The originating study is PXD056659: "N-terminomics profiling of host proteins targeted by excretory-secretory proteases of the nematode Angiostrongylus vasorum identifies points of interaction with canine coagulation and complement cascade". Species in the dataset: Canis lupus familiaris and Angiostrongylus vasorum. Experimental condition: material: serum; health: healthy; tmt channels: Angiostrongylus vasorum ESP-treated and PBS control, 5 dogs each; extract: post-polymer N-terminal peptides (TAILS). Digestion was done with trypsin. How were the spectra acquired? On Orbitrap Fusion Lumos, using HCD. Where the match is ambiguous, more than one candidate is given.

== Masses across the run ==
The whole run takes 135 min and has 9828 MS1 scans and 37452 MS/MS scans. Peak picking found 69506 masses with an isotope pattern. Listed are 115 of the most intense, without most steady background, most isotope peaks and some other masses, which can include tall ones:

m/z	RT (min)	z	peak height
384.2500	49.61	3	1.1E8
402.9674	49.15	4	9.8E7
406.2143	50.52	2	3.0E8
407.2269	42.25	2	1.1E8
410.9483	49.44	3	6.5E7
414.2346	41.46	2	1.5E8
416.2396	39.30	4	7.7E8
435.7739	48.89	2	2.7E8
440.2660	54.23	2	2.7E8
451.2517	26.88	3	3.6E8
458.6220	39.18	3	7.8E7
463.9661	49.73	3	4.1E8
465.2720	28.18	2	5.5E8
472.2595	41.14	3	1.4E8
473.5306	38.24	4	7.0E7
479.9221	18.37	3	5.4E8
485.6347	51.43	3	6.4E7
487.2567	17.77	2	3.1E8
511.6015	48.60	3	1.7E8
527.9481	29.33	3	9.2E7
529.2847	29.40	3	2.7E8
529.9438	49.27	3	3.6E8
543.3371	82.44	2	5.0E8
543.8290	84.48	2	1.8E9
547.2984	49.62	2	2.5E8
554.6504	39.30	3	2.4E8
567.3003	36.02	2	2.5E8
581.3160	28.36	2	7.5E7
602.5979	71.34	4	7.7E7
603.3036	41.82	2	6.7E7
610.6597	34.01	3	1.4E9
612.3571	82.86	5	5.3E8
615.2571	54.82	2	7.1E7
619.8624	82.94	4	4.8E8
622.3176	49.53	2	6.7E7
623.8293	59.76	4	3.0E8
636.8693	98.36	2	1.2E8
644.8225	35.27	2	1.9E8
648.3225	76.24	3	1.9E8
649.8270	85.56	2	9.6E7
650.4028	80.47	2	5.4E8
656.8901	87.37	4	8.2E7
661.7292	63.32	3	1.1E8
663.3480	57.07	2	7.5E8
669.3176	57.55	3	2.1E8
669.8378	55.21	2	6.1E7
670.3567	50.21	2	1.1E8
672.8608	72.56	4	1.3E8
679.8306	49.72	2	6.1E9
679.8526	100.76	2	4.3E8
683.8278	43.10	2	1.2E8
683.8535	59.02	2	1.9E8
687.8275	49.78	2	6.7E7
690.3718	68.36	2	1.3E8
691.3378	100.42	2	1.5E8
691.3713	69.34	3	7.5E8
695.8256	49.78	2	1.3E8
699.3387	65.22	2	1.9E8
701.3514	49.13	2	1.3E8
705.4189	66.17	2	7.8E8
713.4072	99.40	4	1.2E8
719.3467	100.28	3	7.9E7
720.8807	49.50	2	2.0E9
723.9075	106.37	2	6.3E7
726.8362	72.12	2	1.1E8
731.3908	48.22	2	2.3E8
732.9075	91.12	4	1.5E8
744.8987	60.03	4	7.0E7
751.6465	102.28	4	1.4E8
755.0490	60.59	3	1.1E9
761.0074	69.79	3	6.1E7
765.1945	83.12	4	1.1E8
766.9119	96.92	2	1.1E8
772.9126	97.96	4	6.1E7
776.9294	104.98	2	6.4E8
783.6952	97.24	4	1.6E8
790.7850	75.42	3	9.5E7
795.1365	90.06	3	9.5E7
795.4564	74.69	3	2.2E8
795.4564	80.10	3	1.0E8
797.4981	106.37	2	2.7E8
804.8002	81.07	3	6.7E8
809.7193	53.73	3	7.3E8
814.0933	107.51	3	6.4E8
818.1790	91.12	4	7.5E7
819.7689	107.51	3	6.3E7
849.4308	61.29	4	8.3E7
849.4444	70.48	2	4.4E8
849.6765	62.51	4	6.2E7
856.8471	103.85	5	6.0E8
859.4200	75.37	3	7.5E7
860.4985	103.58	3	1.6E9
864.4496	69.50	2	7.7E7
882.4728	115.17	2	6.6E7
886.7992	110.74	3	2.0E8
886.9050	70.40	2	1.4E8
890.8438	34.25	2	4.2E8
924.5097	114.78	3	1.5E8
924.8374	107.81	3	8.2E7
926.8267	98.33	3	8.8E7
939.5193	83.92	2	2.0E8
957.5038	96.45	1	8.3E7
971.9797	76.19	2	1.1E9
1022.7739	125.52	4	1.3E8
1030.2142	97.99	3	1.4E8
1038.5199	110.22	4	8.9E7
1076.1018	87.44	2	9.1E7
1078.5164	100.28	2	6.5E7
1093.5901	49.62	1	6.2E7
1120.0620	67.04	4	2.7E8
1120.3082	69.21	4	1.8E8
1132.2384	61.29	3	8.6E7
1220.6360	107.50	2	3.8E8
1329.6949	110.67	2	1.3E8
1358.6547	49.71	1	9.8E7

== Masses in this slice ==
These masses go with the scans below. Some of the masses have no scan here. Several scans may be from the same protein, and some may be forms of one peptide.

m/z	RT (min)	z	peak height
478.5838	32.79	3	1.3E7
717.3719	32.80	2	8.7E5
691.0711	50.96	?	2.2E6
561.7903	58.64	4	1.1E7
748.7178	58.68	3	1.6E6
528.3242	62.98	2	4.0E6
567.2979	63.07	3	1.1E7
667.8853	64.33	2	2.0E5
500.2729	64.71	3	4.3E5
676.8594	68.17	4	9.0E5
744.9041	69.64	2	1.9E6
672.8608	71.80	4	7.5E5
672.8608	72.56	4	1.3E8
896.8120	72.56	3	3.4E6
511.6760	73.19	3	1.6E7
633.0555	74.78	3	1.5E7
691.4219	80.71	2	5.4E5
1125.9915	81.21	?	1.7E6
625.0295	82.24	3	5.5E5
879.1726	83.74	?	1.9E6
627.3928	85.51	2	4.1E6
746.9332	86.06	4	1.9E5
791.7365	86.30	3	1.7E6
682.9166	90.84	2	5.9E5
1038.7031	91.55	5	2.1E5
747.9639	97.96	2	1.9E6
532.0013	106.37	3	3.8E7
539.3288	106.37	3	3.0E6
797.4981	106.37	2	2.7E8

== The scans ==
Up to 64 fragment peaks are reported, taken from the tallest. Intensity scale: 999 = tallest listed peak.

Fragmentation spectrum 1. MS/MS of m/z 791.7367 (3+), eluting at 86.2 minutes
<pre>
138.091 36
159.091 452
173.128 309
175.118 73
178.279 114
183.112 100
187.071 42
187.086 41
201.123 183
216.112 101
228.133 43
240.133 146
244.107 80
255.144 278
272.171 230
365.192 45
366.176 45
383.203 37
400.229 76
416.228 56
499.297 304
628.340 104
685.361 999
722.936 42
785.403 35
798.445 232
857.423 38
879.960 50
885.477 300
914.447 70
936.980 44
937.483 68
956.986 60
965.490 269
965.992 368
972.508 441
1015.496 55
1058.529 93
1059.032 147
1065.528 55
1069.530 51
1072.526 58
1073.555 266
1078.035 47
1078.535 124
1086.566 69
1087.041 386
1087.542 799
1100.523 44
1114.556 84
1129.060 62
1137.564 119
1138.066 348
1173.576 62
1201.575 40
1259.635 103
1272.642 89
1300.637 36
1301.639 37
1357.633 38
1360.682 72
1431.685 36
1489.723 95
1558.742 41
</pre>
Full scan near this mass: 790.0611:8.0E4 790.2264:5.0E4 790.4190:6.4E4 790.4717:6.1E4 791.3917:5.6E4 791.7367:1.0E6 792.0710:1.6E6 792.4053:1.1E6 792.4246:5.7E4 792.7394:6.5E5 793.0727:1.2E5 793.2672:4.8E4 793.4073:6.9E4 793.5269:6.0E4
Peak assignments:
m/z 159.09: Imm-W
m/z 173.13: a2
m/z 175.12: y1
m/z 183.11: b2-H2O
m/z 187.07: int(GE)
m/z 201.12: b2
m/z 216.11: int(GW-CO)
m/z 228.13: int(NL)
m/z 240.13: b3-H2O
m/z 244.11: int(GW)
m/z 255.14: y2-NH3
m/z 272.17: y2
m/z 383.20: y3-NH3
m/z 400.23: y3
m/z 499.30: y4
m/z 628.34: y5
m/z 685.36: y6
m/z 798.45: y7
m/z 879.96: y15²⁺
m/z 885.48: y8
m/z 936.98: y16²⁺
m/z 937.48: y16²⁺+i
m/z 956.99: y17-NH3²⁺
m/z 965.49: y17²⁺
m/z 965.99: y17²⁺+i
m/z 972.51: y9
m/z 1058.53: y18²⁺
m/z 1059.03: y18²⁺+i
m/z 1073.56: y10
m/z 1078.04: y19-H2O²⁺
m/z 1078.54: y19-NH3²⁺
m/z 1086.57: a10
m/z 1087.04: y19²⁺
m/z 1087.54: y19²⁺+i
m/z 1114.56: b10
m/z 1129.06: y20-NH3²⁺
m/z 1137.56: y20²⁺
m/z 1259.64: y11
m/z 1272.64: a11
m/z 1300.64: b11
m/z 1301.64: b11+i
m/z 1360.68: y12
m/z 1489.72: y13
First choice: VTGWGNLRETWTSSIGEVQPR
Match probability: 99%
From: Prothrombin (F2, A0A8C0PX10, Canis lupus)

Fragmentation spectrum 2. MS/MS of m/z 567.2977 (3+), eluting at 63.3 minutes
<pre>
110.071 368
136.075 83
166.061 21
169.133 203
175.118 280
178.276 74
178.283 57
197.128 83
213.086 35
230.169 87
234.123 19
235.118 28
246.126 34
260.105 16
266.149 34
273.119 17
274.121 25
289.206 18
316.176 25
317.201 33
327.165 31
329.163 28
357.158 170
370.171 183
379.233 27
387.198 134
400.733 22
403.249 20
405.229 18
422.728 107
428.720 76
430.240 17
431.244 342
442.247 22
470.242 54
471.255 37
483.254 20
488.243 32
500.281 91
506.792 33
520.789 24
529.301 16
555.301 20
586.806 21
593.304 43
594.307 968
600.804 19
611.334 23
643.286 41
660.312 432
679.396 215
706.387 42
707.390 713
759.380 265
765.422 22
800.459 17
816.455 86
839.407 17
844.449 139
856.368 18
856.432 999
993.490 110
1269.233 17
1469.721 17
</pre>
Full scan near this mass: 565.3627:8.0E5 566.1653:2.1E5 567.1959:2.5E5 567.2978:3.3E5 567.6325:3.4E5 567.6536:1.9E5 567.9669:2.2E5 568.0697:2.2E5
Peak assignments:
m/z 110.07: Imm-H
m/z 136.08: Imm-Y
m/z 169.13: int(PV-CO)
m/z 175.12: y1
m/z 197.13: int(PV)
m/z 213.09: int(PD)
m/z 230.17: tag ion
m/z 235.12: int(HP)
m/z 246.13: int(C[Carbamidomethyl]L-CO)
m/z 260.11: int(VC[Carbamidomethyl])
m/z 273.12: y2-NH3
m/z 274.12: int(C[Carbamidomethyl]L)
m/z 289.21: a1
m/z 317.20: b1
m/z 357.16: int(PVC[Carbamidomethyl])
m/z 370.17: y3-NH3
m/z 387.20: y3
m/z 403.25: a2
m/z 422.73: b5²⁺
m/z 428.72: y7²⁺
m/z 431.24: b2
m/z 470.24: int(PVC[Carbamidomethyl]L)
m/z 471.26: b6²⁺
m/z 483.25: y4-NH3
m/z 488.24: y8-H2O²⁺
m/z 500.28: y4
m/z 520.79: b7²⁺
m/z 594.31: b3
m/z 600.80: b8²⁺
m/z 643.29: y5-NH3
m/z 660.31: y5
m/z 679.40: a4
m/z 707.39: b4
m/z 759.38: y6
m/z 816.46: a5
m/z 839.41: y7-NH3
m/z 844.45: b5
m/z 856.43: y7
m/z 993.49: y8
First choice: [TMT6plex]-SNYIHPVC[Carbamidomethyl]LPDR
Match probability: 99%
From: Prothrombin (F2, A0A8C0PX10, Canis lupus)

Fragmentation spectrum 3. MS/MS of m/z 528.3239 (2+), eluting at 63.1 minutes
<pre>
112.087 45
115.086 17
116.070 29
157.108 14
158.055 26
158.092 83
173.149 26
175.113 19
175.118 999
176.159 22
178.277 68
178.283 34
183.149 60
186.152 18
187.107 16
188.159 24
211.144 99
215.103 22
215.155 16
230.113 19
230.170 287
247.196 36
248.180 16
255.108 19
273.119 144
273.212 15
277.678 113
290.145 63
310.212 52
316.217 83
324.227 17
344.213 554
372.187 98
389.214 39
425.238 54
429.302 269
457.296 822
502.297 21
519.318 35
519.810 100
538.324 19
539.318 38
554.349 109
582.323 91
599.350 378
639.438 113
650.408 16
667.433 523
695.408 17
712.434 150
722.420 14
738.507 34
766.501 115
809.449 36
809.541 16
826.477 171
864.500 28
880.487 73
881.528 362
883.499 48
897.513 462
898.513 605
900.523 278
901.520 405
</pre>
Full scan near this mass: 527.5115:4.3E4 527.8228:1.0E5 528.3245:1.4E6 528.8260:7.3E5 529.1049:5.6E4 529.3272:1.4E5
Peak assignments:
m/z 112.09: Imm-R-NH3
m/z 157.11: y1-H2O
m/z 158.09: y1-NH3
m/z 175.12: y1
m/z 183.15: int(LP-CO)
m/z 187.11: int(VD-CO)
m/z 211.14: int(LP)
m/z 215.10: int(VD)
m/z 230.17: tag ion
m/z 273.12: y2-NH3
m/z 290.15: y2
m/z 310.21: int(PIV)
m/z 316.22: a1
m/z 324.23: int(LPI)
m/z 344.21: b1
m/z 372.19: y3-NH3
m/z 389.21: y3
m/z 425.24: int(PIVD)
m/z 429.30: a2
m/z 457.30: b2
m/z 502.30: y4
m/z 519.32: precursor-H2O²⁺
m/z 519.81: precursor-NH3²⁺
m/z 554.35: b3
m/z 582.32: y5-NH3
m/z 599.35: y5
m/z 639.44: a4
m/z 650.41: b4-NH3
m/z 667.43: b4
m/z 695.41: y6-NH3
m/z 712.43: y6
m/z 738.51: a5
m/z 766.50: b5
m/z 864.50: b6-NH3
m/z 881.53: b6
First choice: [TMT6plex]-NLPIVDR
Match probability: 99%
From: Prothrombin (F2, A0A8C0PX10, Canis lupus)

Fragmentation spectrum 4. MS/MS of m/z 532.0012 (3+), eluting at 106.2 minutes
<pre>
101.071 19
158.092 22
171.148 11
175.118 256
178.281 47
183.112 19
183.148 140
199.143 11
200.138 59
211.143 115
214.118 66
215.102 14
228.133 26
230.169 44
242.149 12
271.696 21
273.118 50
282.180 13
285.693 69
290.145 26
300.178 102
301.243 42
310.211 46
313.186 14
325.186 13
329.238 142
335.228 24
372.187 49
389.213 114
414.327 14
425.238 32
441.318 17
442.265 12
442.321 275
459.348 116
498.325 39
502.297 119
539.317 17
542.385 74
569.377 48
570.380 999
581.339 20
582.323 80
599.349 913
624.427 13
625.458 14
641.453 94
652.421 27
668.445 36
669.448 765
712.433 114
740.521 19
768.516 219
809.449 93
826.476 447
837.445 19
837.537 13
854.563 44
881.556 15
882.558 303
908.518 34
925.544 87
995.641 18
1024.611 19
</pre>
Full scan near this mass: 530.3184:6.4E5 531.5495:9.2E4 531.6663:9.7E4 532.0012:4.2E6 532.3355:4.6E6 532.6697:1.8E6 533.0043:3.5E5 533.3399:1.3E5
Compared with scan 3, this peptide measures about 538.35 Da heavier. Recurring here: that scan's y1, y2, y3, y4, y5 and y6. Shifted by that mass: that scan's b1 to 882.56 (b6 here), b2 to 995.64 (b7 here).
Peak assignments:
m/z 101.07: Imm-Q
m/z 158.09: y1-NH3
m/z 171.15: int(VV-CO)
m/z 175.12: y1
m/z 183.15: int(LP-CO)
m/z 199.14: int(VV)
m/z 200.14: int(QV-CO)
m/z 211.14: int(LP)
m/z 214.12: int(VN)
m/z 215.10: int(VD)
m/z 228.13: int(QV)
m/z 230.17: tag ion
m/z 242.15: int(LQ)
m/z 273.12: y2-NH3
m/z 290.15: y2
m/z 300.18: y5²⁺
m/z 301.24: a1
m/z 310.21: int(PIV)
m/z 313.19: int(VVN)
m/z 325.19: int(NLP)
m/z 329.24: b1
m/z 372.19: y3-NH3
m/z 389.21: y3
m/z 414.33: a2
m/z 425.24: int(PIVD)
m/z 442.32: b2
m/z 502.30: y4
m/z 542.39: a3
m/z 570.38: b3
m/z 581.34: y5-H2O
m/z 582.32: y5-NH3
m/z 599.35: y5
m/z 641.45: a4
m/z 652.42: b4-NH3
m/z 669.45: b4
m/z 712.43: y6
m/z 740.52: a5
m/z 768.52: b5
m/z 809.45: y7-NH3
m/z 826.48: y7
m/z 854.56: a6
m/z 882.56: b6
m/z 908.52: y8-NH3
m/z 925.54: y8
m/z 995.64: b7
m/z 1024.61: y9
First choice: [TMT6plex]-VLQVVNLPIVDR
Match probability: 99%
From: Prothrombin (F2, A0A8C0PX10, Canis lupus)

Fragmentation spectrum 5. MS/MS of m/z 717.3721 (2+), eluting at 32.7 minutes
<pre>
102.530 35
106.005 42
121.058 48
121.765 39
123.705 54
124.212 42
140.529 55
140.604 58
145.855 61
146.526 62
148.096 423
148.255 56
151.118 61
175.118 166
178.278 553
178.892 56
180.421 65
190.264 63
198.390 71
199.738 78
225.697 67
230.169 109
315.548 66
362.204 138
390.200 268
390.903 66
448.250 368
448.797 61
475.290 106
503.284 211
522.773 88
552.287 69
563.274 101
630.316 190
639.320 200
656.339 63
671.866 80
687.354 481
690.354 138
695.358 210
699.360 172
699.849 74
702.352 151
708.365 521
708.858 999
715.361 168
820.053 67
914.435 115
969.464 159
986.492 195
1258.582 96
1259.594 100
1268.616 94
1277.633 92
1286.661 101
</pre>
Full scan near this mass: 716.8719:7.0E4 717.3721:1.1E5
Peak assignments:
m/z 175.12: y1
m/z 230.17: tag ion
m/z 362.20: a1
m/z 390.20: b1
m/z 448.25: y4
m/z 475.29: a2
m/z 503.28: b2
m/z 522.77: y9²⁺
m/z 563.27: y5
m/z 630.32: b9²⁺
m/z 702.35: y6-NH3
m/z 708.37: precursor-H2O²⁺
m/z 708.86: precursor-NH3²⁺
m/z 715.36: b4
m/z 914.44: y8-NH3
m/z 969.46: b6-NH3
m/z 986.49: b6
First choice: [TMT6plex]-C[Carbamidomethyl]LPDRDTATR
Match probability: 99%
From: Prothrombin (F2, A0A8C0PX10, Canis lupus)

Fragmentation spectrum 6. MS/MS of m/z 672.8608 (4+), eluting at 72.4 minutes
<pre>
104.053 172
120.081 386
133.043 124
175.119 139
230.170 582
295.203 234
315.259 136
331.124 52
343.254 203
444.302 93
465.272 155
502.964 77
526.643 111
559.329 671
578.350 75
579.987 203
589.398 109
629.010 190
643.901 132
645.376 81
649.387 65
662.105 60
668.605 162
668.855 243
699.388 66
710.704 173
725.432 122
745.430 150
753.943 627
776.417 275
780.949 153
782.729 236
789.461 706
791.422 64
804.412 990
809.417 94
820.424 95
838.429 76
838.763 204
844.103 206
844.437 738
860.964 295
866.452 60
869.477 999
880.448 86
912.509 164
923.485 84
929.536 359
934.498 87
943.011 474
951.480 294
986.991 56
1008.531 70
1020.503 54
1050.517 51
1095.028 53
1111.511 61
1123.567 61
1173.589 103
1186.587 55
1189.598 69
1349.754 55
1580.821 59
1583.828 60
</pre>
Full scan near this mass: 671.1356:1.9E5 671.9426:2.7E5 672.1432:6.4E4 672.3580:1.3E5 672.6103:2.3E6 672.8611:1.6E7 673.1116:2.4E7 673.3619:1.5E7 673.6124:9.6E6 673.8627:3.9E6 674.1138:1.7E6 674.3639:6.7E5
Peak assignments:
m/z 104.05: Imm-M
m/z 120.08: Imm-F
m/z 133.04: Imm-C(cam)
m/z 175.12: y1
m/z 230.17: tag ion
m/z 295.20: y3²⁺
m/z 315.26: a1
m/z 331.12: int(TDN)
m/z 343.25: b1
m/z 444.30: b2
m/z 465.27: y6²⁺
m/z 502.96: y9³⁺
m/z 526.64: y10³⁺
m/z 559.33: b3
m/z 578.35: int(GYK[TMT6plex])
m/z 579.99: y11³⁺
m/z 589.40: y3
m/z 629.01: y12³⁺
m/z 643.90: y7²⁺
m/z 649.39: int(AGYK[TMT6plex])
m/z 668.61: precursor-NH3⁴⁺
m/z 668.86: precursor-NH3⁴⁺+i
m/z 710.70: y14³⁺
m/z 725.43: y8²⁺
m/z 745.43: y9-NH3²⁺
m/z 753.94: y9²⁺
m/z 776.42: a5
m/z 780.95: y10-NH3²⁺
m/z 782.73: y16³⁺
m/z 789.46: y10²⁺
m/z 804.41: b5
m/z 860.96: y11-NH3²⁺
m/z 869.48: y11²⁺
m/z 880.45: b11²⁺
m/z 912.51: y6-NH3
m/z 923.49: a6
m/z 929.54: y6
m/z 934.50: y12-NH3²⁺
m/z 943.01: y12²⁺
m/z 951.48: b6
m/z 1008.53: y13²⁺
m/z 1050.52: b14²⁺
m/z 1111.51: b7
m/z 1173.59: y16²⁺
First choice: [TMT6plex]-ITDNMFC[Carbamidomethyl]AGYK[TMT6plex]PNEGK[TMT6plex]R
Match probability: 99%
From: Prothrombin (F2, A0A8C0PX10, Canis lupus)

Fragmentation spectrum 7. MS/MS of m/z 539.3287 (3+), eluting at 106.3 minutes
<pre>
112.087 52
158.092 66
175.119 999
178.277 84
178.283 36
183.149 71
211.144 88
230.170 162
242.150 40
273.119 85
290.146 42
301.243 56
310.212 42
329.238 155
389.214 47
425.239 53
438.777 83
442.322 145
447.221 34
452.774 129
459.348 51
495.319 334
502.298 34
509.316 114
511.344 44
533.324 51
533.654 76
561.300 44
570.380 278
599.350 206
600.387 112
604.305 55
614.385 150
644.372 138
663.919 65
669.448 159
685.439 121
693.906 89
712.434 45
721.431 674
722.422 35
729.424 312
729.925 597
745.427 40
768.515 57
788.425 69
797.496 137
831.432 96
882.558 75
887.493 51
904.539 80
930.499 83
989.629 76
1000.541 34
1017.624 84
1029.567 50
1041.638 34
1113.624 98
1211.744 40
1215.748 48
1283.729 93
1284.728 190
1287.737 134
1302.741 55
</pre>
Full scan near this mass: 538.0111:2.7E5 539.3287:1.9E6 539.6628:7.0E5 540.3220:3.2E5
Peak assignments: nothing assigned
First choice: unknown

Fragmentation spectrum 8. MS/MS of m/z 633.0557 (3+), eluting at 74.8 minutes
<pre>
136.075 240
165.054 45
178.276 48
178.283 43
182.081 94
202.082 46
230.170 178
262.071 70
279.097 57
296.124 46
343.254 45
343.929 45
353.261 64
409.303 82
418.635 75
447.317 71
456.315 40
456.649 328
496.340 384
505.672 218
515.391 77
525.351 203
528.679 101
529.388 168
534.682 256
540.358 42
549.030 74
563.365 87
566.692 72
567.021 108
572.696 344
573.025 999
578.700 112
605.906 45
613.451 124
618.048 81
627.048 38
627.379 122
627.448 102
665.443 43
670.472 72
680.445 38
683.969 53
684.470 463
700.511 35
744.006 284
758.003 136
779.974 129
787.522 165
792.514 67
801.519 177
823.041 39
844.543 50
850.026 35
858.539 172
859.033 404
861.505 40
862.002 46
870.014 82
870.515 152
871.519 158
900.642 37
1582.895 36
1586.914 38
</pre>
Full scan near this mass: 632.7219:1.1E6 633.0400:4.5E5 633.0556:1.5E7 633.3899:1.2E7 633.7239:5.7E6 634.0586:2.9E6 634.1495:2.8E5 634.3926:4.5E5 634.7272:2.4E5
Peak assignments:
m/z 136.08: Imm-Y
m/z 182.08: y1
m/z 230.17: tag ion
m/z 279.10: y2-NH3
m/z 296.12: y2
m/z 343.25: b1
m/z 529.39: b3²⁺
m/z 627.05: precursor-H2O³⁺
m/z 627.38: precursor-NH3³⁺
m/z 627.45: b5²⁺
m/z 684.47: b6²⁺
m/z 700.51: b2
m/z 758.00: b7²⁺
m/z 792.51: b8-H2O²⁺
m/z 801.52: b8²⁺
m/z 850.03: b9-NH3²⁺
m/z 858.54: b9²⁺
First choice: [TMT6plex]-LK[TMT6plex]K[TMT6plex]PVNFSNY
Match probability: 99%
From: Prothrombin (F2, A0A8C0PX10, Canis lupus)

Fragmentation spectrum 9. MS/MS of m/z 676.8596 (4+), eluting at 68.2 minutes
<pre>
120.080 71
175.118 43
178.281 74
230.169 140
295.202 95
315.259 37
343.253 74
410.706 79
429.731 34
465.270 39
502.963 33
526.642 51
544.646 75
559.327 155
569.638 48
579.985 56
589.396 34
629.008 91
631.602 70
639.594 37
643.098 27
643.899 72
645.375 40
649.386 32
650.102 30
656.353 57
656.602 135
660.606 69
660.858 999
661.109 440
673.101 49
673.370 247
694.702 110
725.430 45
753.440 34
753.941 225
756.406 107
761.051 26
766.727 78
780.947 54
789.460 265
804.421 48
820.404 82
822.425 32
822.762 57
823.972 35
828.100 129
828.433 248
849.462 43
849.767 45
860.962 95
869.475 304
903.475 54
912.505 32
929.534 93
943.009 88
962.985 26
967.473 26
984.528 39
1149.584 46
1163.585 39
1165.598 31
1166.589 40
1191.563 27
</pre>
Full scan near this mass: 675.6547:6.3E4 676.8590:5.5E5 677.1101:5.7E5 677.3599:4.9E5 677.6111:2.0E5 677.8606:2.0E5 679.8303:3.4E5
Against scan 6, this peptide measures about 16.00 Da heavier. Shared peaks include that scan's y9²⁺, y9³⁺, y10²⁺, y10³⁺, y11²⁺, y11³⁺, y12²⁺ and y12³⁺. Shifted by that mass: that scan's b5 to 820.40, b6 to 967.47.
Peak assignments:
m/z 120.08: Imm-F
m/z 175.12: y1
m/z 230.17: tag ion
m/z 295.20: y3²⁺
m/z 315.26: a1
m/z 343.25: b1
m/z 465.27: y6²⁺
m/z 502.96: y9³⁺
m/z 526.64: y10³⁺
m/z 559.33: b3
m/z 579.99: y11³⁺
m/z 589.40: y3
m/z 629.01: y12³⁺
m/z 643.90: y7²⁺
m/z 645.38: a4
m/z 649.39: int(AGYK[TMT6plex])
m/z 660.86: precursor-CH4SO⁴⁺
m/z 661.11: precursor-CH4SO⁴⁺+i
m/z 673.37: b4
m/z 725.43: y8²⁺
m/z 753.94: y9²⁺
m/z 756.41: b5-CH4SO
m/z 780.95: y10-NH3²⁺
m/z 789.46: y10²⁺
m/z 820.40: b5
m/z 860.96: y11-NH3²⁺
m/z 869.48: y11²⁺
m/z 903.48: b6-CH4SO
m/z 912.51: y6-NH3
m/z 929.53: y6
m/z 943.01: y12²⁺
m/z 967.47: b6
m/z 1191.56: b9-CH4SO
First choice: [TMT6plex]-ITDNM[Oxidation]FC[Carbamidomethyl]AGYK[TMT6plex]PNEGK[TMT6plex]R
Match probability: 99%
From: Prothrombin (F2, A0A8C0PX10, Canis lupus)

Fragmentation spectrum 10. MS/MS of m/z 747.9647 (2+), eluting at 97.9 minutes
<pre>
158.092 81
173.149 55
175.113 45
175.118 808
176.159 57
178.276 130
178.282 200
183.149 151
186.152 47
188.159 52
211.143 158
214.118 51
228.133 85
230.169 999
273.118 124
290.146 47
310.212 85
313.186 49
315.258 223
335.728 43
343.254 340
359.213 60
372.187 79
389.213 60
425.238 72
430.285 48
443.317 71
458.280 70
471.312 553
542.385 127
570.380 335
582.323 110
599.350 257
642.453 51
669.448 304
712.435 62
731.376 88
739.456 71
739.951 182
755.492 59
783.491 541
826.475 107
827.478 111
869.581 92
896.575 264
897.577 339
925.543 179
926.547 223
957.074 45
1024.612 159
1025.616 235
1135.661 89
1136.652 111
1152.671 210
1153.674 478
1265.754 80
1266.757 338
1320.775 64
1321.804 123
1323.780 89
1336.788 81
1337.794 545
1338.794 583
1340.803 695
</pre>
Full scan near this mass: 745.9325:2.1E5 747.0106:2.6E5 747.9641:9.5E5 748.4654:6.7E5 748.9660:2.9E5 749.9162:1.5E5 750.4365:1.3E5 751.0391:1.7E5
Relative to scan 4, the neutral mass is about 99.07 Da lighter. The peaks in common include scan 4's y1, y2, y3, y5, y6, y7, y8 and y9. Shifted by that mass: that scan's b2 to 343.25 (b1 here), b3 to 471.31 (b2 here), b4 to 570.38 (b3 here), b5 to 669.45 (b4 here), b6 to 783.49 (b5 here).
Peak assignments:
m/z 158.09: y1-NH3
m/z 175.12: y1
m/z 183.15: int(LP-CO)
m/z 211.14: int(LP)
m/z 214.12: int(VN)
m/z 228.13: int(QV)
m/z 230.17: tag ion
m/z 273.12: y2-NH3
m/z 290.15: y2
m/z 310.21: int(PIV)
m/z 313.19: int(VVN)
m/z 315.26: a1
m/z 343.25: b1
m/z 372.19: y3-NH3
m/z 389.21: y3
m/z 425.24: int(PIVD)
m/z 443.32: a2
m/z 471.31: b2
m/z 542.39: a3
m/z 570.38: b3
m/z 582.32: y5-NH3
m/z 599.35: y5
m/z 669.45: b4
m/z 712.44: y6
m/z 739.46: precursor-NH3²⁺
m/z 755.49: a5
m/z 783.49: b5
m/z 826.48: y7
m/z 827.48: y7+i
m/z 896.58: b6
m/z 925.54: y8
m/z 1024.61: y9
m/z 1152.67: y10
First choice: [TMT6plex]-LQVVNLPIVDR
Match probability: 99%
From: Prothrombin (F2, A0A8C0PX10, Canis lupus)

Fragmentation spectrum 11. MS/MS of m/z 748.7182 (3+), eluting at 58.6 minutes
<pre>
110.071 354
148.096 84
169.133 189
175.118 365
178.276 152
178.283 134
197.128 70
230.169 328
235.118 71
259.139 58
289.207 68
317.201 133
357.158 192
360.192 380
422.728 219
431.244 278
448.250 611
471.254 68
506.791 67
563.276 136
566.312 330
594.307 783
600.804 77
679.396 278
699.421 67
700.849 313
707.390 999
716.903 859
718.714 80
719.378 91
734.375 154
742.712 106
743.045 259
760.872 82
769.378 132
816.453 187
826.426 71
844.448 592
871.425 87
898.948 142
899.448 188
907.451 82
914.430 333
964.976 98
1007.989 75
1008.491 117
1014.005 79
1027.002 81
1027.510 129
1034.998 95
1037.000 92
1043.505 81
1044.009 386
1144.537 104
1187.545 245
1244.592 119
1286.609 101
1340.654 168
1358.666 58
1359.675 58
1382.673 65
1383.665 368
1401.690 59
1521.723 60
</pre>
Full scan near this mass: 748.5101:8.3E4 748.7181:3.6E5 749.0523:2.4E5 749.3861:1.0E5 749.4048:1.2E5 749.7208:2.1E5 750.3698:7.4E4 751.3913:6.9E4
Relative to scan 2, this peptide measures about 544.26 Da heavier. Shared peaks include scan 2's b2, b3, b4, b5, b5²⁺, b6²⁺, b8²⁺ and y1. Shifted by that mass, divided by the ion's charge: scan 2's y7²⁺ to 700.85 (y12²⁺ here).
Peak assignments:
m/z 110.07: Imm-H
m/z 169.13: int(PV-CO)
m/z 175.12: y1
m/z 197.13: int(PV)
m/z 230.17: tag ion
m/z 235.12: int(HP)
m/z 259.14: y2-NH3
m/z 289.21: a1
m/z 317.20: b1
m/z 357.16: int(PVC[Carbamidomethyl])
m/z 360.19: y6²⁺
m/z 422.73: b5²⁺
m/z 431.24: b2
m/z 448.25: y4
m/z 471.25: b6²⁺
m/z 563.28: y5
m/z 566.31: a3
m/z 594.31: b3
m/z 600.80: b8²⁺
m/z 679.40: a4
m/z 700.85: y12²⁺
m/z 707.39: b4
m/z 719.38: y6
m/z 742.71: precursor-H2O³⁺
m/z 743.05: precursor-NH3³⁺
m/z 760.87: y13-NH3²⁺
m/z 769.38: y13²⁺
m/z 816.45: a5
m/z 844.45: b5
m/z 898.95: b13²⁺
m/z 899.45: b13²⁺+i
m/z 907.45: y15²⁺
m/z 914.43: y8-NH3
m/z 1027.00: b16-NH3²⁺
m/z 1027.51: y9-NH3
m/z 1187.55: y10-NH3
m/z 1286.61: y11-NH3
m/z 1382.67: y12-H2O
m/z 1383.67: y12-NH3
First choice: [TMT6plex]-SNYIHPVC[Carbamidomethyl]LPDRDTATR
Match probability: 99%
From: Prothrombin (F2, A0A8C0PX10, Canis lupus)

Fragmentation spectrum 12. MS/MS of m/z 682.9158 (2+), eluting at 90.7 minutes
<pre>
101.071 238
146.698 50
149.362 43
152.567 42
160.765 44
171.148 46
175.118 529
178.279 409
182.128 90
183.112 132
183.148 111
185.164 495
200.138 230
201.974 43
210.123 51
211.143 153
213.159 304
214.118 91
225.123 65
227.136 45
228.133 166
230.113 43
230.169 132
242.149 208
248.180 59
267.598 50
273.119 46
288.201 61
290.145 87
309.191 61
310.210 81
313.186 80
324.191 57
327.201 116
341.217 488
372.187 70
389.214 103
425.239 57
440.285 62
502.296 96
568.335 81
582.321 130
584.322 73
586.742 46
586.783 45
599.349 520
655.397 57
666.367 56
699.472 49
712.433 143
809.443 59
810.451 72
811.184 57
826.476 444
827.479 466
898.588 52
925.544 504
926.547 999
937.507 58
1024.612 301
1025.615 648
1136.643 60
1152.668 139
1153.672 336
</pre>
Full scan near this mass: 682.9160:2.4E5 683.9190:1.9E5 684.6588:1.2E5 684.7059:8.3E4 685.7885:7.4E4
Against scan 4, the neutral mass is about 229.16 Da lighter. Shared peaks include scan 4's y2, y3, y4, y5, y6, y7, y8 and y9. Moved by the same mass: that scan's b2 to 213.16, b3 to 341.22, b4 to 440.29.
Peak assignments:
m/z 101.07: Imm-Q
m/z 175.12: y1
m/z 183.15: int(LP-CO)
m/z 185.16: a2
m/z 200.14: int(QV-CO)
m/z 211.14: int(LP)
m/z 213.16: b2
m/z 214.12: int(VN)
m/z 228.13: int(QV)
m/z 242.15: int(LQ)
m/z 273.12: y2-NH3
m/z 290.15: y2
m/z 310.21: int(PIV)
m/z 313.19: int(VVN)
m/z 324.19: b3-NH3
m/z 327.20: int(QVV)
m/z 341.22: b3
m/z 372.19: y3-NH3
m/z 389.21: y3
m/z 425.24: int(PIVD)
m/z 440.29: b4
m/z 502.30: y4
m/z 582.32: y5-NH3
m/z 599.35: y5
m/z 712.43: y6
m/z 809.44: y7-NH3
m/z 826.48: y7
m/z 827.48: y7+i
m/z 925.54: y8
m/z 1024.61: y9
m/z 1152.67: y10
First choice: VLQVVNLPIVDR
Match probability: 99%
From: Prothrombin (F2, A0A8C0PX10, Canis lupus)

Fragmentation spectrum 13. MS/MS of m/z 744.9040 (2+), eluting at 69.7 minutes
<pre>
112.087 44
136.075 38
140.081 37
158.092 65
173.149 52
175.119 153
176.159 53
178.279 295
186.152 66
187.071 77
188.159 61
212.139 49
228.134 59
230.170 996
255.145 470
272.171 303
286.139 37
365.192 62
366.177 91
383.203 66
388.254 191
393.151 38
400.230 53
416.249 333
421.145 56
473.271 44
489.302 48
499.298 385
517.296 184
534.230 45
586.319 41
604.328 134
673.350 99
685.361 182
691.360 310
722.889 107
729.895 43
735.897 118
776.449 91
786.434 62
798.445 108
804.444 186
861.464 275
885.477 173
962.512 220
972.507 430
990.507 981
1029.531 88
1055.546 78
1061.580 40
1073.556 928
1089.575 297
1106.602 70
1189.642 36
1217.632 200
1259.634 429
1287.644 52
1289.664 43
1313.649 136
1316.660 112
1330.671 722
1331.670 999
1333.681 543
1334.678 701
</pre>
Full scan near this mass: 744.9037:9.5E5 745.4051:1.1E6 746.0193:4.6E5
Against scan 1, the neutral mass is about 884.39 Da lighter. Shared peaks include scan 1's y2, y3, y4, y6, y7, y8, y9 and y10. Moved by the same mass: that scan's b11 to 416.25 (b1 here).
Peak assignments:
m/z 112.09: Imm-R-NH3
m/z 158.09: y1-NH3
m/z 175.12: y1
m/z 187.07: int(GE)
m/z 228.13: int(VQ)
m/z 230.17: tag ion
m/z 255.15: y2-NH3
m/z 272.17: y2
m/z 286.14: int(GEV)
m/z 383.20: y3-NH3
m/z 388.25: a1
m/z 400.23: y3
m/z 416.25: b1
m/z 489.30: a2
m/z 499.30: y4
m/z 517.30: b2
m/z 586.32: b3-H2O
m/z 604.33: b3
m/z 673.35: b4-H2O
m/z 685.36: y6
m/z 691.36: b4
m/z 735.90: precursor-H2O²⁺
m/z 776.45: a5
m/z 786.43: b5-H2O
m/z 798.45: y7
m/z 804.44: b5
m/z 861.46: b6
m/z 885.48: y8
m/z 962.51: a7
m/z 972.51: y9
m/z 990.51: b7
m/z 1055.55: y10-H2O
m/z 1061.58: a8
m/z 1073.56: y10
m/z 1089.58: b8
m/z 1189.64: a9
m/z 1217.63: b9
First choice: [TMT6plex]-WTSSIGEVQPR
Match probability: 99%
From: Prothrombin (F2, A0A8C0PX10, Canis lupus)

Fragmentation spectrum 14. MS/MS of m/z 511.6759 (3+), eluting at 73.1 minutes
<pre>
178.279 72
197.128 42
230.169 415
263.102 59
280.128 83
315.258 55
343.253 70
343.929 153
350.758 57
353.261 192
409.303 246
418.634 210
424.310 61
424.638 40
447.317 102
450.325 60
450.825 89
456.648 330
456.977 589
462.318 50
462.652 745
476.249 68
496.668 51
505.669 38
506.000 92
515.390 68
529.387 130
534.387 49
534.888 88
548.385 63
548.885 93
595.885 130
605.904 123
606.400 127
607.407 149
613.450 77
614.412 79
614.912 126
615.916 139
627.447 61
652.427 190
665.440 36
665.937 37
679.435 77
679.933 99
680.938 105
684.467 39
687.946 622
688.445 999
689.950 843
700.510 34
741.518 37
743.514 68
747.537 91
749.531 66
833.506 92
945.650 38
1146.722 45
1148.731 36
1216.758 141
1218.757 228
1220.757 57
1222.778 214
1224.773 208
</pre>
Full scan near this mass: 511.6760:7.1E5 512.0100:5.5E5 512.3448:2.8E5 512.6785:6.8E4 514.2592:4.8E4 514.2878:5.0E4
Relative to scan 8, the neutral mass is about 364.14 Da lighter. Shared peaks include that scan's b1, b2, b3²⁺, b5²⁺ and b6²⁺.
Peak assignments:
m/z 230.17: tag ion
m/z 263.10: y2-NH3
m/z 280.13: y2
m/z 315.26: a1
m/z 343.25: b1
m/z 350.76: b2²⁺
m/z 476.25: y4
m/z 505.67: precursor-H2O³⁺
m/z 506.00: precursor-NH3³⁺
m/z 529.39: b3²⁺
m/z 595.89: y6²⁺
m/z 627.45: b5²⁺
m/z 684.47: b6²⁺
m/z 700.51: b2
m/z 833.51: y5
First choice: [TMT6plex]-LK[TMT6plex]K[TMT6plex]PVNF
Match probability: 65%
From: Prothrombin (F2, A0A8C0PX10, Canis lupus), if the peptide is right

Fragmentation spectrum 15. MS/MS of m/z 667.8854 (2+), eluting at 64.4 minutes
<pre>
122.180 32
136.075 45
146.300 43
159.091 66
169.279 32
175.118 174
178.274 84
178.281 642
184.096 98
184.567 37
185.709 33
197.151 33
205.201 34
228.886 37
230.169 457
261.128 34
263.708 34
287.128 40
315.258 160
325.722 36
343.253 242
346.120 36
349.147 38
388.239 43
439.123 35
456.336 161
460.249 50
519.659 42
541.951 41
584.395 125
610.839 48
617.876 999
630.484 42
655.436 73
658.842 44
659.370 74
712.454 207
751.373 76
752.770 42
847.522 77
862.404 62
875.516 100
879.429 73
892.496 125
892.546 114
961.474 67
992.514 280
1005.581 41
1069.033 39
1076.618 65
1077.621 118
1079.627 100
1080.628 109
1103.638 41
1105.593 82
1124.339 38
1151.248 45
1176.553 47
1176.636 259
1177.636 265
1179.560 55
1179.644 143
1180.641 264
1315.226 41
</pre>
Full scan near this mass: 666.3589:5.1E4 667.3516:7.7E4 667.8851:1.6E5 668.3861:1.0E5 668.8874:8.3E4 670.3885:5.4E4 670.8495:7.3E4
Peak assignments:
m/z 136.08: Imm-Y
m/z 175.12: y1
m/z 230.17: tag ion
m/z 315.26: a1
m/z 343.25: b1
m/z 456.34: b2
m/z 460.25: y3
m/z 584.40: b3
m/z 655.44: b4
m/z 659.37: precursor-NH3²⁺
m/z 712.45: b5
m/z 751.37: y6
m/z 847.52: a6
m/z 862.40: y7-NH3
m/z 875.52: b6
m/z 879.43: y7
m/z 992.51: y8
First choice: [TMT6plex]-LLQAGYK[Succinyl]GR
Match probability: 90%
From: Prothrombin (F2, A0A8C0PX10, Canis lupus)

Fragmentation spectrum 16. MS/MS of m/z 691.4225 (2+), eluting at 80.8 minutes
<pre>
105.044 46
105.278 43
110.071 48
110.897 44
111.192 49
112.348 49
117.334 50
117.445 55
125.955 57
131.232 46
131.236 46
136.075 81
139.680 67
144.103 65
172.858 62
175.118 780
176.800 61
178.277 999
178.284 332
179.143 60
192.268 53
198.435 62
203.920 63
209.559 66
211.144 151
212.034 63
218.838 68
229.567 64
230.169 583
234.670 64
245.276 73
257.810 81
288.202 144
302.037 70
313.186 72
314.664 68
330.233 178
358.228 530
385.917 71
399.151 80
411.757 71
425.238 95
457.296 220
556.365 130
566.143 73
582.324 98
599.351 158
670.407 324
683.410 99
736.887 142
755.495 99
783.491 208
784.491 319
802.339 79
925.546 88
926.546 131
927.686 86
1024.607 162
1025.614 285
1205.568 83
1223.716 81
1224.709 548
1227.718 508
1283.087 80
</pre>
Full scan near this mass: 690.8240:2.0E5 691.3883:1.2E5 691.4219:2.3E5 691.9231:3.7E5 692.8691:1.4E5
Compared with scan 12, this peptide measures about 17.01 Da heavier. Shared peaks include scan 12's y1, y5, y8 and y9. Shifted by that mass: that scan's b3 to 358.23 (b1 here), b4 to 457.30 (b2 here).
Peak assignments:
m/z 175.12: y1
m/z 230.17: tag ion
m/z 313.19: int(VVN)
m/z 330.23: a1
m/z 358.23: b1
m/z 425.24: int(PIVD)
m/z 457.30: b2
m/z 556.37: b3
m/z 582.32: y5-NH3
m/z 599.35: y5
m/z 670.41: b4
m/z 755.50: a5
m/z 783.49: b5
m/z 925.55: y8
m/z 1024.61: y9
First choice: [TMT6plex]-QVVNLPIVDR
Match probability: 99%
From: Prothrombin (F2, A0A8C0PX10, Canis lupus)

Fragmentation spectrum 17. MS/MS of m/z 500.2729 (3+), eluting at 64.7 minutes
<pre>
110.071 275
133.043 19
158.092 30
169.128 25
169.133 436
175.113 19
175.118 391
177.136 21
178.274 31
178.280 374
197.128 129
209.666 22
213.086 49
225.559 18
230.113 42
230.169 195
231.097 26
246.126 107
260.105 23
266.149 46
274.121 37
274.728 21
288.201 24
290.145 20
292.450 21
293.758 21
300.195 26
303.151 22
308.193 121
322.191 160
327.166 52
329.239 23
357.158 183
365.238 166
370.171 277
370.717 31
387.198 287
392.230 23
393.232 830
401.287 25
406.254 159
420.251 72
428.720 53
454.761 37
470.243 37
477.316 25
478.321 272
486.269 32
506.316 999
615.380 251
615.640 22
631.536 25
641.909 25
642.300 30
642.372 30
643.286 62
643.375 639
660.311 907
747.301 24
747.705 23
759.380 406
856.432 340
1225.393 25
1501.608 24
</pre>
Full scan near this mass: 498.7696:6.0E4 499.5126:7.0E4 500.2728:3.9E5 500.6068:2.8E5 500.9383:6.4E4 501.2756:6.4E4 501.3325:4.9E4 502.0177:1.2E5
Compared with scan 2, this peptide measures about 201.07 Da lighter. Recurring here: scan 2's y1, y3, y5, y6, y7 and y7²⁺. Moved by the same mass, divided by the ion's charge: that scan's b3 to 393.23 (b1 here), b4 to 506.32 (b2 here), b5 to 643.38 (b3 here), b5²⁺ to 322.19 (b3²⁺ here), b6²⁺ to 370.72 (b4²⁺ here).
Peak assignments:
m/z 110.07: Imm-H
m/z 133.04: Imm-C(cam)
m/z 158.09: y1-NH3
m/z 169.13: int(PV-CO)
m/z 175.12: y1
m/z 197.13: int(PV)
m/z 213.09: int(PD)
m/z 230.17: tag ion
m/z 246.13: int(C[Carbamidomethyl]L-CO)
m/z 260.11: int(VC[Carbamidomethyl])
m/z 274.12: int(C[Carbamidomethyl]L)
m/z 290.15: y2
m/z 322.19: b3²⁺
m/z 357.16: int(PVC[Carbamidomethyl])
m/z 365.24: a1
m/z 370.17: y3-NH3
m/z 370.72: b4²⁺
m/z 387.20: y3
m/z 393.23: b1
m/z 420.25: b5²⁺
m/z 428.72: y7²⁺
m/z 470.24: int(PVC[Carbamidomethyl]L)
m/z 478.32: a2
m/z 506.32: b2
m/z 615.38: a3
m/z 642.30: y5-H2O
m/z 643.29: y5-NH3
m/z 643.38: b3
m/z 660.31: y5
m/z 759.38: y6
m/z 856.43: y7
First choice: [TMT6plex]-YIHPVC[Carbamidomethyl]LPDR
Match probability: 99%
From: Prothrombin (F2, A0A8C0PX10, Canis lupus)

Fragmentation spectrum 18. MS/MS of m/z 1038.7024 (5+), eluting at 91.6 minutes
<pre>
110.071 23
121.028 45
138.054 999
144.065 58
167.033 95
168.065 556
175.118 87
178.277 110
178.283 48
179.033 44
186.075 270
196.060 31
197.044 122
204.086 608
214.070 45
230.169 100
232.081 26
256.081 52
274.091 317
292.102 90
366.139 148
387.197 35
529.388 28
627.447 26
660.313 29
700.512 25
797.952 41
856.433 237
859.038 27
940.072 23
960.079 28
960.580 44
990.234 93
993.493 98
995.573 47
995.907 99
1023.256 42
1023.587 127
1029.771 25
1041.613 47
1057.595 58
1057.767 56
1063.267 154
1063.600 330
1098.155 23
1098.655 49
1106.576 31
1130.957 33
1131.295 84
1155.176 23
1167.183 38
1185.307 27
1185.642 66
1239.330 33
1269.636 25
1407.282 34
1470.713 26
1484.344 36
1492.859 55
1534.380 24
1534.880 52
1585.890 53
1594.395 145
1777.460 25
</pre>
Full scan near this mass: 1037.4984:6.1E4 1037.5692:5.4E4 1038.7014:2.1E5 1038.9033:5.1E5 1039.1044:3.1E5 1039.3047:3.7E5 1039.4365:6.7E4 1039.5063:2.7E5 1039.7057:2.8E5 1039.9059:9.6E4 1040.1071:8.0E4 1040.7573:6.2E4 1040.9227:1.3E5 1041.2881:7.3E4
Peak assignments:
m/z 110.07: Imm-H
m/z 138.05: HexNAc fragment oxonium
m/z 144.07: HexNAc fragment oxonium
m/z 168.07: HexNAc-2H2O oxonium
m/z 175.12: y1
m/z 186.08: HexNAc-H2O oxonium
m/z 204.09: HexNAc oxonium
m/z 230.17: tag ion
m/z 274.09: NeuAc-H2O oxonium
m/z 292.10: NeuAc oxonium
m/z 366.14: HexHexNAc oxonium
m/z 387.20: y3
m/z 529.39: b3²⁺
m/z 627.45: b5²⁺
m/z 660.31: y5
m/z 700.51: b2
m/z 856.43: y7
m/z 940.07: b10²⁺
m/z 993.49: y8
m/z 995.57: Y0³⁺
m/z 995.91: Y0³⁺+i
m/z 1029.77: a3
m/z 1057.77: b3
m/z 1063.27: Y1³⁺
m/z 1063.60: Y1³⁺+i
m/z 1106.58: y9
m/z 1130.96: Y2³⁺
m/z 1131.30: Y2³⁺+i
m/z 1269.64: y10
m/z 1470.71: y12
m/z 1492.86: Y0²⁺
m/z 1594.40: Y1²⁺
First choice: [TMT6plex]-LK[TMT6plex]K[TMT6plex]PVN[Glycan:HexNAc4Hex5NeuAc2]FSNYIHPVC[Carbamidomethyl]LPDR
Match probability: 90%
From: Prothrombin (F2, A0A8C0PX10, Canis lupus)

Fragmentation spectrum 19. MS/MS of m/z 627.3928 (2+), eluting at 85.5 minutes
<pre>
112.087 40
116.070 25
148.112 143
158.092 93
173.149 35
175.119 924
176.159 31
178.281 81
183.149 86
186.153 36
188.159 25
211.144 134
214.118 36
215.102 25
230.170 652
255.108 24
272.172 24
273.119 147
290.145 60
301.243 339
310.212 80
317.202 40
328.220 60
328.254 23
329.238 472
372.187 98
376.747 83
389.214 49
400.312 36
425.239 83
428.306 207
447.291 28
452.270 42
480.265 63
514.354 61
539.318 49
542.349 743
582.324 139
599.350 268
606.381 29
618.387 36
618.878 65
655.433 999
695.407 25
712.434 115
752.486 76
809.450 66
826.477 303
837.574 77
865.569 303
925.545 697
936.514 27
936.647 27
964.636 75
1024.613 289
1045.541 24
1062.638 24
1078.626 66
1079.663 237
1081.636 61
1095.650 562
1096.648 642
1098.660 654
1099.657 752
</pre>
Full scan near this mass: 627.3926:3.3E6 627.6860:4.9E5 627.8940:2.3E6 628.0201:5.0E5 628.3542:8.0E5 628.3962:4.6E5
Against scan 12, this peptide measures about 111.05 Da lighter. Recurring here: scan 12's y1, y2, y3, y5, y6, y7 and y8. Moved by the same mass: scan 12's b4 to 329.24 (b1 here).
Peak assignments:
m/z 112.09: Imm-R-NH3
m/z 158.09: y1-NH3
m/z 175.12: y1
m/z 183.15: int(LP-CO)
m/z 211.14: int(LP)
m/z 214.12: int(VN)
m/z 215.10: int(VD)
m/z 230.17: tag ion
m/z 273.12: y2-NH3
m/z 290.15: y2
m/z 301.24: a1
m/z 310.21: int(PIV)
m/z 329.24: b1
m/z 372.19: y3-NH3
m/z 389.21: y3
m/z 400.31: a2
m/z 425.24: int(PIVD)
m/z 428.31: b2
m/z 514.35: a3
m/z 542.35: b3
m/z 582.32: y5-NH3
m/z 599.35: y5
m/z 618.39: precursor-H2O²⁺
m/z 618.88: precursor-NH3²⁺
m/z 655.43: b4
m/z 695.41: y6-NH3
m/z 712.43: y6
m/z 752.49: b5
m/z 809.45: y7-NH3
m/z 826.48: y7
m/z 837.57: a6
m/z 865.57: b6
m/z 925.55: y8
m/z 936.65: a7
m/z 964.64: b7
m/z 1062.64: b8-NH3
m/z 1079.66: b8
First choice: [TMT6plex]-VVNLPIVDR
Match probability: 99%
From: Prothrombin (F2, A0A8C0PX10, Canis lupus)

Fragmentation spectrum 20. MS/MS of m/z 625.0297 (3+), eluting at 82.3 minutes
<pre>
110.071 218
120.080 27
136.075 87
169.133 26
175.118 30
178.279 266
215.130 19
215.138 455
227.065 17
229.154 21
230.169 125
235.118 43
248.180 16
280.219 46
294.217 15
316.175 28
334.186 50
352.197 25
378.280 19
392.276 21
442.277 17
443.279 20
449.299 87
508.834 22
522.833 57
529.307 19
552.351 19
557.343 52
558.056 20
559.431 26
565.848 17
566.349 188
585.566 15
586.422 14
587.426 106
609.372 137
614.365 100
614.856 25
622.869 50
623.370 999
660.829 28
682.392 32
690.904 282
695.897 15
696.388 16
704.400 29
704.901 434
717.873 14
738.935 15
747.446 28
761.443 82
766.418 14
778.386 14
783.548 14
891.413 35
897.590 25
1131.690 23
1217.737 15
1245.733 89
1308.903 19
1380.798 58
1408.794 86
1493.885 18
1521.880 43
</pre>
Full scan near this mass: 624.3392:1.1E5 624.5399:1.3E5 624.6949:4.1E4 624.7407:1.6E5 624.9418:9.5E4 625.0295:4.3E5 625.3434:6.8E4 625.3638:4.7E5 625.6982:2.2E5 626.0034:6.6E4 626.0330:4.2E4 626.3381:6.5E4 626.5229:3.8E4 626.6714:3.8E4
Peak assignments:
m/z 110.07: Imm-H
m/z 120.08: Imm-F
m/z 136.08: Imm-Y
m/z 215.14: y2
m/z 230.17: tag ion
m/z 235.12: int(HP)
m/z 294.22: b1²⁺
m/z 334.19: y3-H2O
m/z 352.20: y3
m/z 392.28: b3²⁺
m/z 449.30: b4²⁺
m/z 522.83: b5²⁺
m/z 557.34: b6-H2O²⁺
m/z 559.43: a1
m/z 566.35: b6²⁺
m/z 587.43: b1
m/z 614.37: b7-H2O²⁺
m/z 614.86: b7-NH3²⁺
m/z 623.37: b7²⁺
m/z 695.90: b8-H2O²⁺
m/z 696.39: b8-NH3²⁺
m/z 704.90: b8²⁺
m/z 761.44: b9²⁺
m/z 783.55: b3
m/z 897.59: b4
m/z 1131.69: b6
m/z 1217.74: a7
m/z 1245.73: b7
m/z 1380.80: a8
m/z 1408.79: b8
m/z 1493.89: a9
m/z 1521.88: b9
First choice: [TMT6plex]-K[TMT6plex]PVNFSNYIHPV
Match probability: 99%
From: Prothrombin (F2, A0A8C0PX10, Canis lupus)

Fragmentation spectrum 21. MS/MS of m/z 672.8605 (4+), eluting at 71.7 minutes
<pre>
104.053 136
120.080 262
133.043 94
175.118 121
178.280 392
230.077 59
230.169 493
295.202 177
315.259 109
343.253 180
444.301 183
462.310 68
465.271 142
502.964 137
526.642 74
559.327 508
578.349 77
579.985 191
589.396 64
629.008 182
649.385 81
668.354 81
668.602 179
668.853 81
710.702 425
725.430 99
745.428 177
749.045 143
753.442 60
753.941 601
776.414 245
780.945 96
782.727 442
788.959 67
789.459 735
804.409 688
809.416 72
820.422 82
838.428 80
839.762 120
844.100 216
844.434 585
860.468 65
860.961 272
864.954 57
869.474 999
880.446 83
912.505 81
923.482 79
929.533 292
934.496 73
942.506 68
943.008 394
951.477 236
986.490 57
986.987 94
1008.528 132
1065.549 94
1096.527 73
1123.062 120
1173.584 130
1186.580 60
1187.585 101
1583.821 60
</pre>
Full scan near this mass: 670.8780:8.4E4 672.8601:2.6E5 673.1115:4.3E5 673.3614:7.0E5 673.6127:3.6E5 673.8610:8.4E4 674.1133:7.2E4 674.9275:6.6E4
The same precursor as scan 6. Shared peaks include scan 6's y11²⁺, y11³⁺, y12²⁺, y12³⁺, y13²⁺, y14³⁺, y16²⁺ and y16³⁺.
Peak assignments:
m/z 104.05: Imm-M
m/z 120.08: Imm-F
m/z 133.04: Imm-C(cam)
m/z 175.12: y1
m/z 230.08: int(DN)
m/z 230.17: tag ion
m/z 295.20: y3²⁺
m/z 315.26: a1
m/z 343.25: b1
m/z 444.30: b2
m/z 465.27: y6²⁺
m/z 502.96: y9³⁺
m/z 526.64: y10³⁺
m/z 559.33: b3
m/z 578.35: int(GYK[TMT6plex])
m/z 579.99: y11³⁺
m/z 589.40: y3
m/z 629.01: y12³⁺
m/z 649.39: int(AGYK[TMT6plex])
m/z 668.35: precursor-H2O⁴⁺
m/z 668.60: precursor-NH3⁴⁺
m/z 668.85: precursor-NH3⁴⁺+i
m/z 710.70: y14³⁺
m/z 725.43: y8²⁺
m/z 745.43: y9-NH3²⁺
m/z 749.05: y15³⁺
m/z 753.94: y9²⁺
m/z 776.41: a5
m/z 780.95: y10-NH3²⁺
m/z 782.73: y16³⁺
m/z 789.46: y10²⁺
m/z 804.41: b5
m/z 860.47: y11-H2O²⁺
m/z 860.96: y11-NH3²⁺
m/z 869.47: y11²⁺
m/z 880.45: b11²⁺
m/z 912.51: y6-NH3
m/z 923.48: a6
m/z 929.53: y6
m/z 934.50: y12-NH3²⁺
m/z 943.01: y12²⁺
m/z 951.48: b6
m/z 1008.53: y13²⁺
m/z 1065.55: y14²⁺
m/z 1123.06: y15²⁺
m/z 1173.58: y16²⁺
First choice: [TMT6plex]-ITDNMFC[Carbamidomethyl]AGYK[TMT6plex]PNEGK[TMT6plex]R
Match probability: 99%
From: Prothrombin (F2, A0A8C0PX10, Canis lupus)

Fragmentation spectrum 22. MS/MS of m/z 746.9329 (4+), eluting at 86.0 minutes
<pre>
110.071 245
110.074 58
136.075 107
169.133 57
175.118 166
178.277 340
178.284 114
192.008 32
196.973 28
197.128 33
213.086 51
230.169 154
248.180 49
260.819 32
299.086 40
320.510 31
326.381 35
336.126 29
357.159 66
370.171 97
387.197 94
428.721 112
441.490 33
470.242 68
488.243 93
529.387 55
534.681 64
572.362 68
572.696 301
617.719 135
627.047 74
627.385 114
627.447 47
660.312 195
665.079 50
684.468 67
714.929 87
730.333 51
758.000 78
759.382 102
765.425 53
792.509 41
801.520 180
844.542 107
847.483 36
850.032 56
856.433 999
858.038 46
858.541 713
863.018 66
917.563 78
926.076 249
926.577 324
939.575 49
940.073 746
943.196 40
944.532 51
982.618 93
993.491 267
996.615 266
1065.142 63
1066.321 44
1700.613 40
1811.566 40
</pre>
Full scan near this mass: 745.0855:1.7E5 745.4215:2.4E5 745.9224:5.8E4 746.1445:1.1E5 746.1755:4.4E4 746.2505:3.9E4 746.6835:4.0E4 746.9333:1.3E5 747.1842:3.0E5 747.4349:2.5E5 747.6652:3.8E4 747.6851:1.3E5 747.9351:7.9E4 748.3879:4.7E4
Against scan 8, the neutral mass is about 1087.56 Da heavier. Shared peaks include that scan's b3²⁺, b5²⁺, b6²⁺, b7²⁺, b8²⁺ and b9²⁺.
Peak assignments:
m/z 110.07: Imm-H
m/z 136.08: Imm-Y
m/z 169.13: int(PV-CO)
m/z 175.12: y1
m/z 197.13: int(PV)
m/z 213.09: int(PD)
m/z 230.17: tag ion
m/z 357.16: int(PVC[Carbamidomethyl])
m/z 370.17: y3-NH3
m/z 387.20: y3
m/z 428.72: y7²⁺
m/z 470.24: int(PVC[Carbamidomethyl]L)
m/z 488.24: y8-H2O²⁺
m/z 529.39: b3²⁺
m/z 534.68: b8³⁺
m/z 572.70: b9³⁺
m/z 627.05: b10³⁺
m/z 627.39: b10³⁺+i
m/z 627.45: b5²⁺
m/z 660.31: y5
m/z 684.47: b6²⁺
m/z 758.00: b7²⁺
m/z 759.38: y6
m/z 792.51: b8-H2O²⁺
m/z 801.52: b8²⁺
m/z 850.03: b9-NH3²⁺
m/z 856.43: y7
m/z 858.54: b9²⁺
m/z 940.07: b10²⁺
m/z 993.49: y8
m/z 996.62: b11²⁺
m/z 1065.14: b12²⁺
First choice: [TMT6plex]-LK[TMT6plex]K[TMT6plex]PVNFSNYIHPVC[Carbamidomethyl]LPDR
Match probability: 99%
From: Prothrombin (F2, A0A8C0PX10, Canis lupus)

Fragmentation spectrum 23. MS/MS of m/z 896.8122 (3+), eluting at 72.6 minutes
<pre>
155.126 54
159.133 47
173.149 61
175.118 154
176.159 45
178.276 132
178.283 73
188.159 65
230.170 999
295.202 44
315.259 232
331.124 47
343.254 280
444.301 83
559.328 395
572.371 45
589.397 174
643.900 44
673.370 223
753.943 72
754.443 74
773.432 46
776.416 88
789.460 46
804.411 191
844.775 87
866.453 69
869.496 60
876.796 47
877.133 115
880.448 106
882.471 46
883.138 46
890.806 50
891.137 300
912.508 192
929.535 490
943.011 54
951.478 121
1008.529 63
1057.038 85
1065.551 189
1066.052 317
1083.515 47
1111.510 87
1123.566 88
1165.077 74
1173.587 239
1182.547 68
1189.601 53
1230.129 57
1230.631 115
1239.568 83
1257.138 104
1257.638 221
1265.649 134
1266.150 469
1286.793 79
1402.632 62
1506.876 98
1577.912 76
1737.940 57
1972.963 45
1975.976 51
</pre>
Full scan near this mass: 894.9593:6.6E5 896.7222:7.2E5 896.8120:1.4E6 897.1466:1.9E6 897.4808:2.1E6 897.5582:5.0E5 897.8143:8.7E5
Same neutral mass as scan 6, in a different charge state and at about the same time. Shared peaks include that scan's y3²⁺, y6, y7²⁺, y9²⁺, y10²⁺, y12²⁺, y13²⁺ and y16²⁺.
Peak assignments:
m/z 175.12: y1
m/z 230.17: tag ion
m/z 295.20: y3²⁺
m/z 315.26: a1
m/z 331.12: int(TDN)
m/z 343.25: b1
m/z 444.30: b2
m/z 559.33: b3
m/z 572.37: y3-NH3
m/z 589.40: y3
m/z 643.90: y7²⁺
m/z 673.37: b4
m/z 753.94: y9²⁺
m/z 754.44: y9²⁺+i
m/z 776.42: a5
m/z 789.46: y10²⁺
m/z 804.41: b5
m/z 880.45: b11²⁺
m/z 890.81: precursor-H2O³⁺
m/z 891.14: precursor-NH3³⁺
m/z 912.51: y6-NH3
m/z 929.54: y6
m/z 943.01: y12²⁺
m/z 951.48: b6
m/z 1008.53: y13²⁺
m/z 1057.04: y14-NH3²⁺
m/z 1065.55: y14²⁺
m/z 1066.05: y14²⁺+i
m/z 1083.52: a7
m/z 1111.51: b7
m/z 1165.08: y16-NH3²⁺
m/z 1173.59: y16²⁺
m/z 1182.55: b8
m/z 1239.57: b9
m/z 1286.79: y7
m/z 1402.63: b10
m/z 1506.88: y9
m/z 1577.91: y10
m/z 1737.94: y11
First choice: [TMT6plex]-ITDNMFC[Carbamidomethyl]AGYK[TMT6plex]PNEGK[TMT6plex]R
Match probability: 99%
From: Prothrombin (F2, A0A8C0PX10, Canis lupus)

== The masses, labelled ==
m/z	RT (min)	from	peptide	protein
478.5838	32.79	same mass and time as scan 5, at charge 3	[TMT6plex]-C[Carbamidomethyl]LPDRDTATR	Prothrombin (A0A8C0PX10)
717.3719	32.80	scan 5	[TMT6plex]-C[Carbamidomethyl]LPDRDTATR	Prothrombin (A0A8C0PX10)
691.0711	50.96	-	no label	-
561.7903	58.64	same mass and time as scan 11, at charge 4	[TMT6plex]-SNYIHPVC[Carbamidomethyl]LPDRDTATR	Prothrombin (A0A8C0PX10)
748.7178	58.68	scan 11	[TMT6plex]-SNYIHPVC[Carbamidomethyl]LPDRDTATR	Prothrombin (A0A8C0PX10)
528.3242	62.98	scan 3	[TMT6plex]-NLPIVDR	Prothrombin (A0A8C0PX10)
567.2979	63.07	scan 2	[TMT6plex]-SNYIHPVC[Carbamidomethyl]LPDR	Prothrombin (A0A8C0PX10)
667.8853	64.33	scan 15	[TMT6plex]-LLQAGYK[Succinyl]GR	Prothrombin (A0A8C0PX10)
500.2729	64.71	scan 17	[TMT6plex]-YIHPVC[Carbamidomethyl]LPDR	Prothrombin (A0A8C0PX10)
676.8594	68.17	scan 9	[TMT6plex]-ITDNM[Oxidation]FC[Carbamidomethyl]AGYK[TMT6plex]PNEGK[TMT6plex]R	Prothrombin (A0A8C0PX10)
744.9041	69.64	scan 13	[TMT6plex]-WTSSIGEVQPR	Prothrombin (A0A8C0PX10)
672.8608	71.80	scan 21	[TMT6plex]-ITDNMFC[Carbamidomethyl]AGYK[TMT6plex]PNEGK[TMT6plex]R	Prothrombin (A0A8C0PX10)
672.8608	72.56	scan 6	[TMT6plex]-ITDNMFC[Carbamidomethyl]AGYK[TMT6plex]PNEGK[TMT6plex]R	Prothrombin (A0A8C0PX10)
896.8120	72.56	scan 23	[TMT6plex]-ITDNMFC[Carbamidomethyl]AGYK[TMT6plex]PNEGK[TMT6plex]R	Prothrombin (A0A8C0PX10)
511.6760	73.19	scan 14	[TMT6plex]-LK[TMT6plex]K[TMT6plex]PVNF (uncertain)	Prothrombin (A0A8C0PX10), if the peptide is right
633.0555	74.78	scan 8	[TMT6plex]-LK[TMT6plex]K[TMT6plex]PVNFSNY	Prothrombin (A0A8C0PX10)
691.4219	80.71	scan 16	[TMT6plex]-QVVNLPIVDR	Prothrombin (A0A8C0PX10)
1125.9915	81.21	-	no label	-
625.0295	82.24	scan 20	[TMT6plex]-K[TMT6plex]PVNFSNYIHPV	Prothrombin (A0A8C0PX10)
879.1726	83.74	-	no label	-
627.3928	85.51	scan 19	[TMT6plex]-VVNLPIVDR	Prothrombin (A0A8C0PX10)
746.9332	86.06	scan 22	[TMT6plex]-LK[TMT6plex]K[TMT6plex]PVNFSNYIHPVC[Carbamidomethyl]LPDR	Prothrombin (A0A8C0PX10)
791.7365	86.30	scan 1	VTGWGNLRETWTSSIGEVQPR	Prothrombin (A0A8C0PX10)
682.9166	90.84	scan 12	VLQVVNLPIVDR	Prothrombin (A0A8C0PX10)
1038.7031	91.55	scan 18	[TMT6plex]-LK[TMT6plex]K[TMT6plex]PVN[Glycan:HexNAc4Hex5NeuAc2]FSNYIHPVC[Carbamidomethyl]LPDR	Prothrombin (A0A8C0PX10)
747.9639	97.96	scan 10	[TMT6plex]-LQVVNLPIVDR	Prothrombin (A0A8C0PX10)
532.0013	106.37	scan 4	[TMT6plex]-VLQVVNLPIVDR	Prothrombin (A0A8C0PX10)
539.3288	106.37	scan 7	no label	-
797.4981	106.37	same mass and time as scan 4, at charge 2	[TMT6plex]-VLQVVNLPIVDR	Prothrombin (A0A8C0PX10)

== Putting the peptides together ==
- Scans 1, 2, 3, 4, 5, 6, 8, 9, 10, 11, 12, 13, 15, 16, 17, 18, 19, 20, 21, 22 and 23: 16 peptides of Prothrombin (F2, A0A8C0PX10, Canis lupus). These scans cover residues 467-532 and 543-559 of its 621 residues. Scan 14 may belong here too.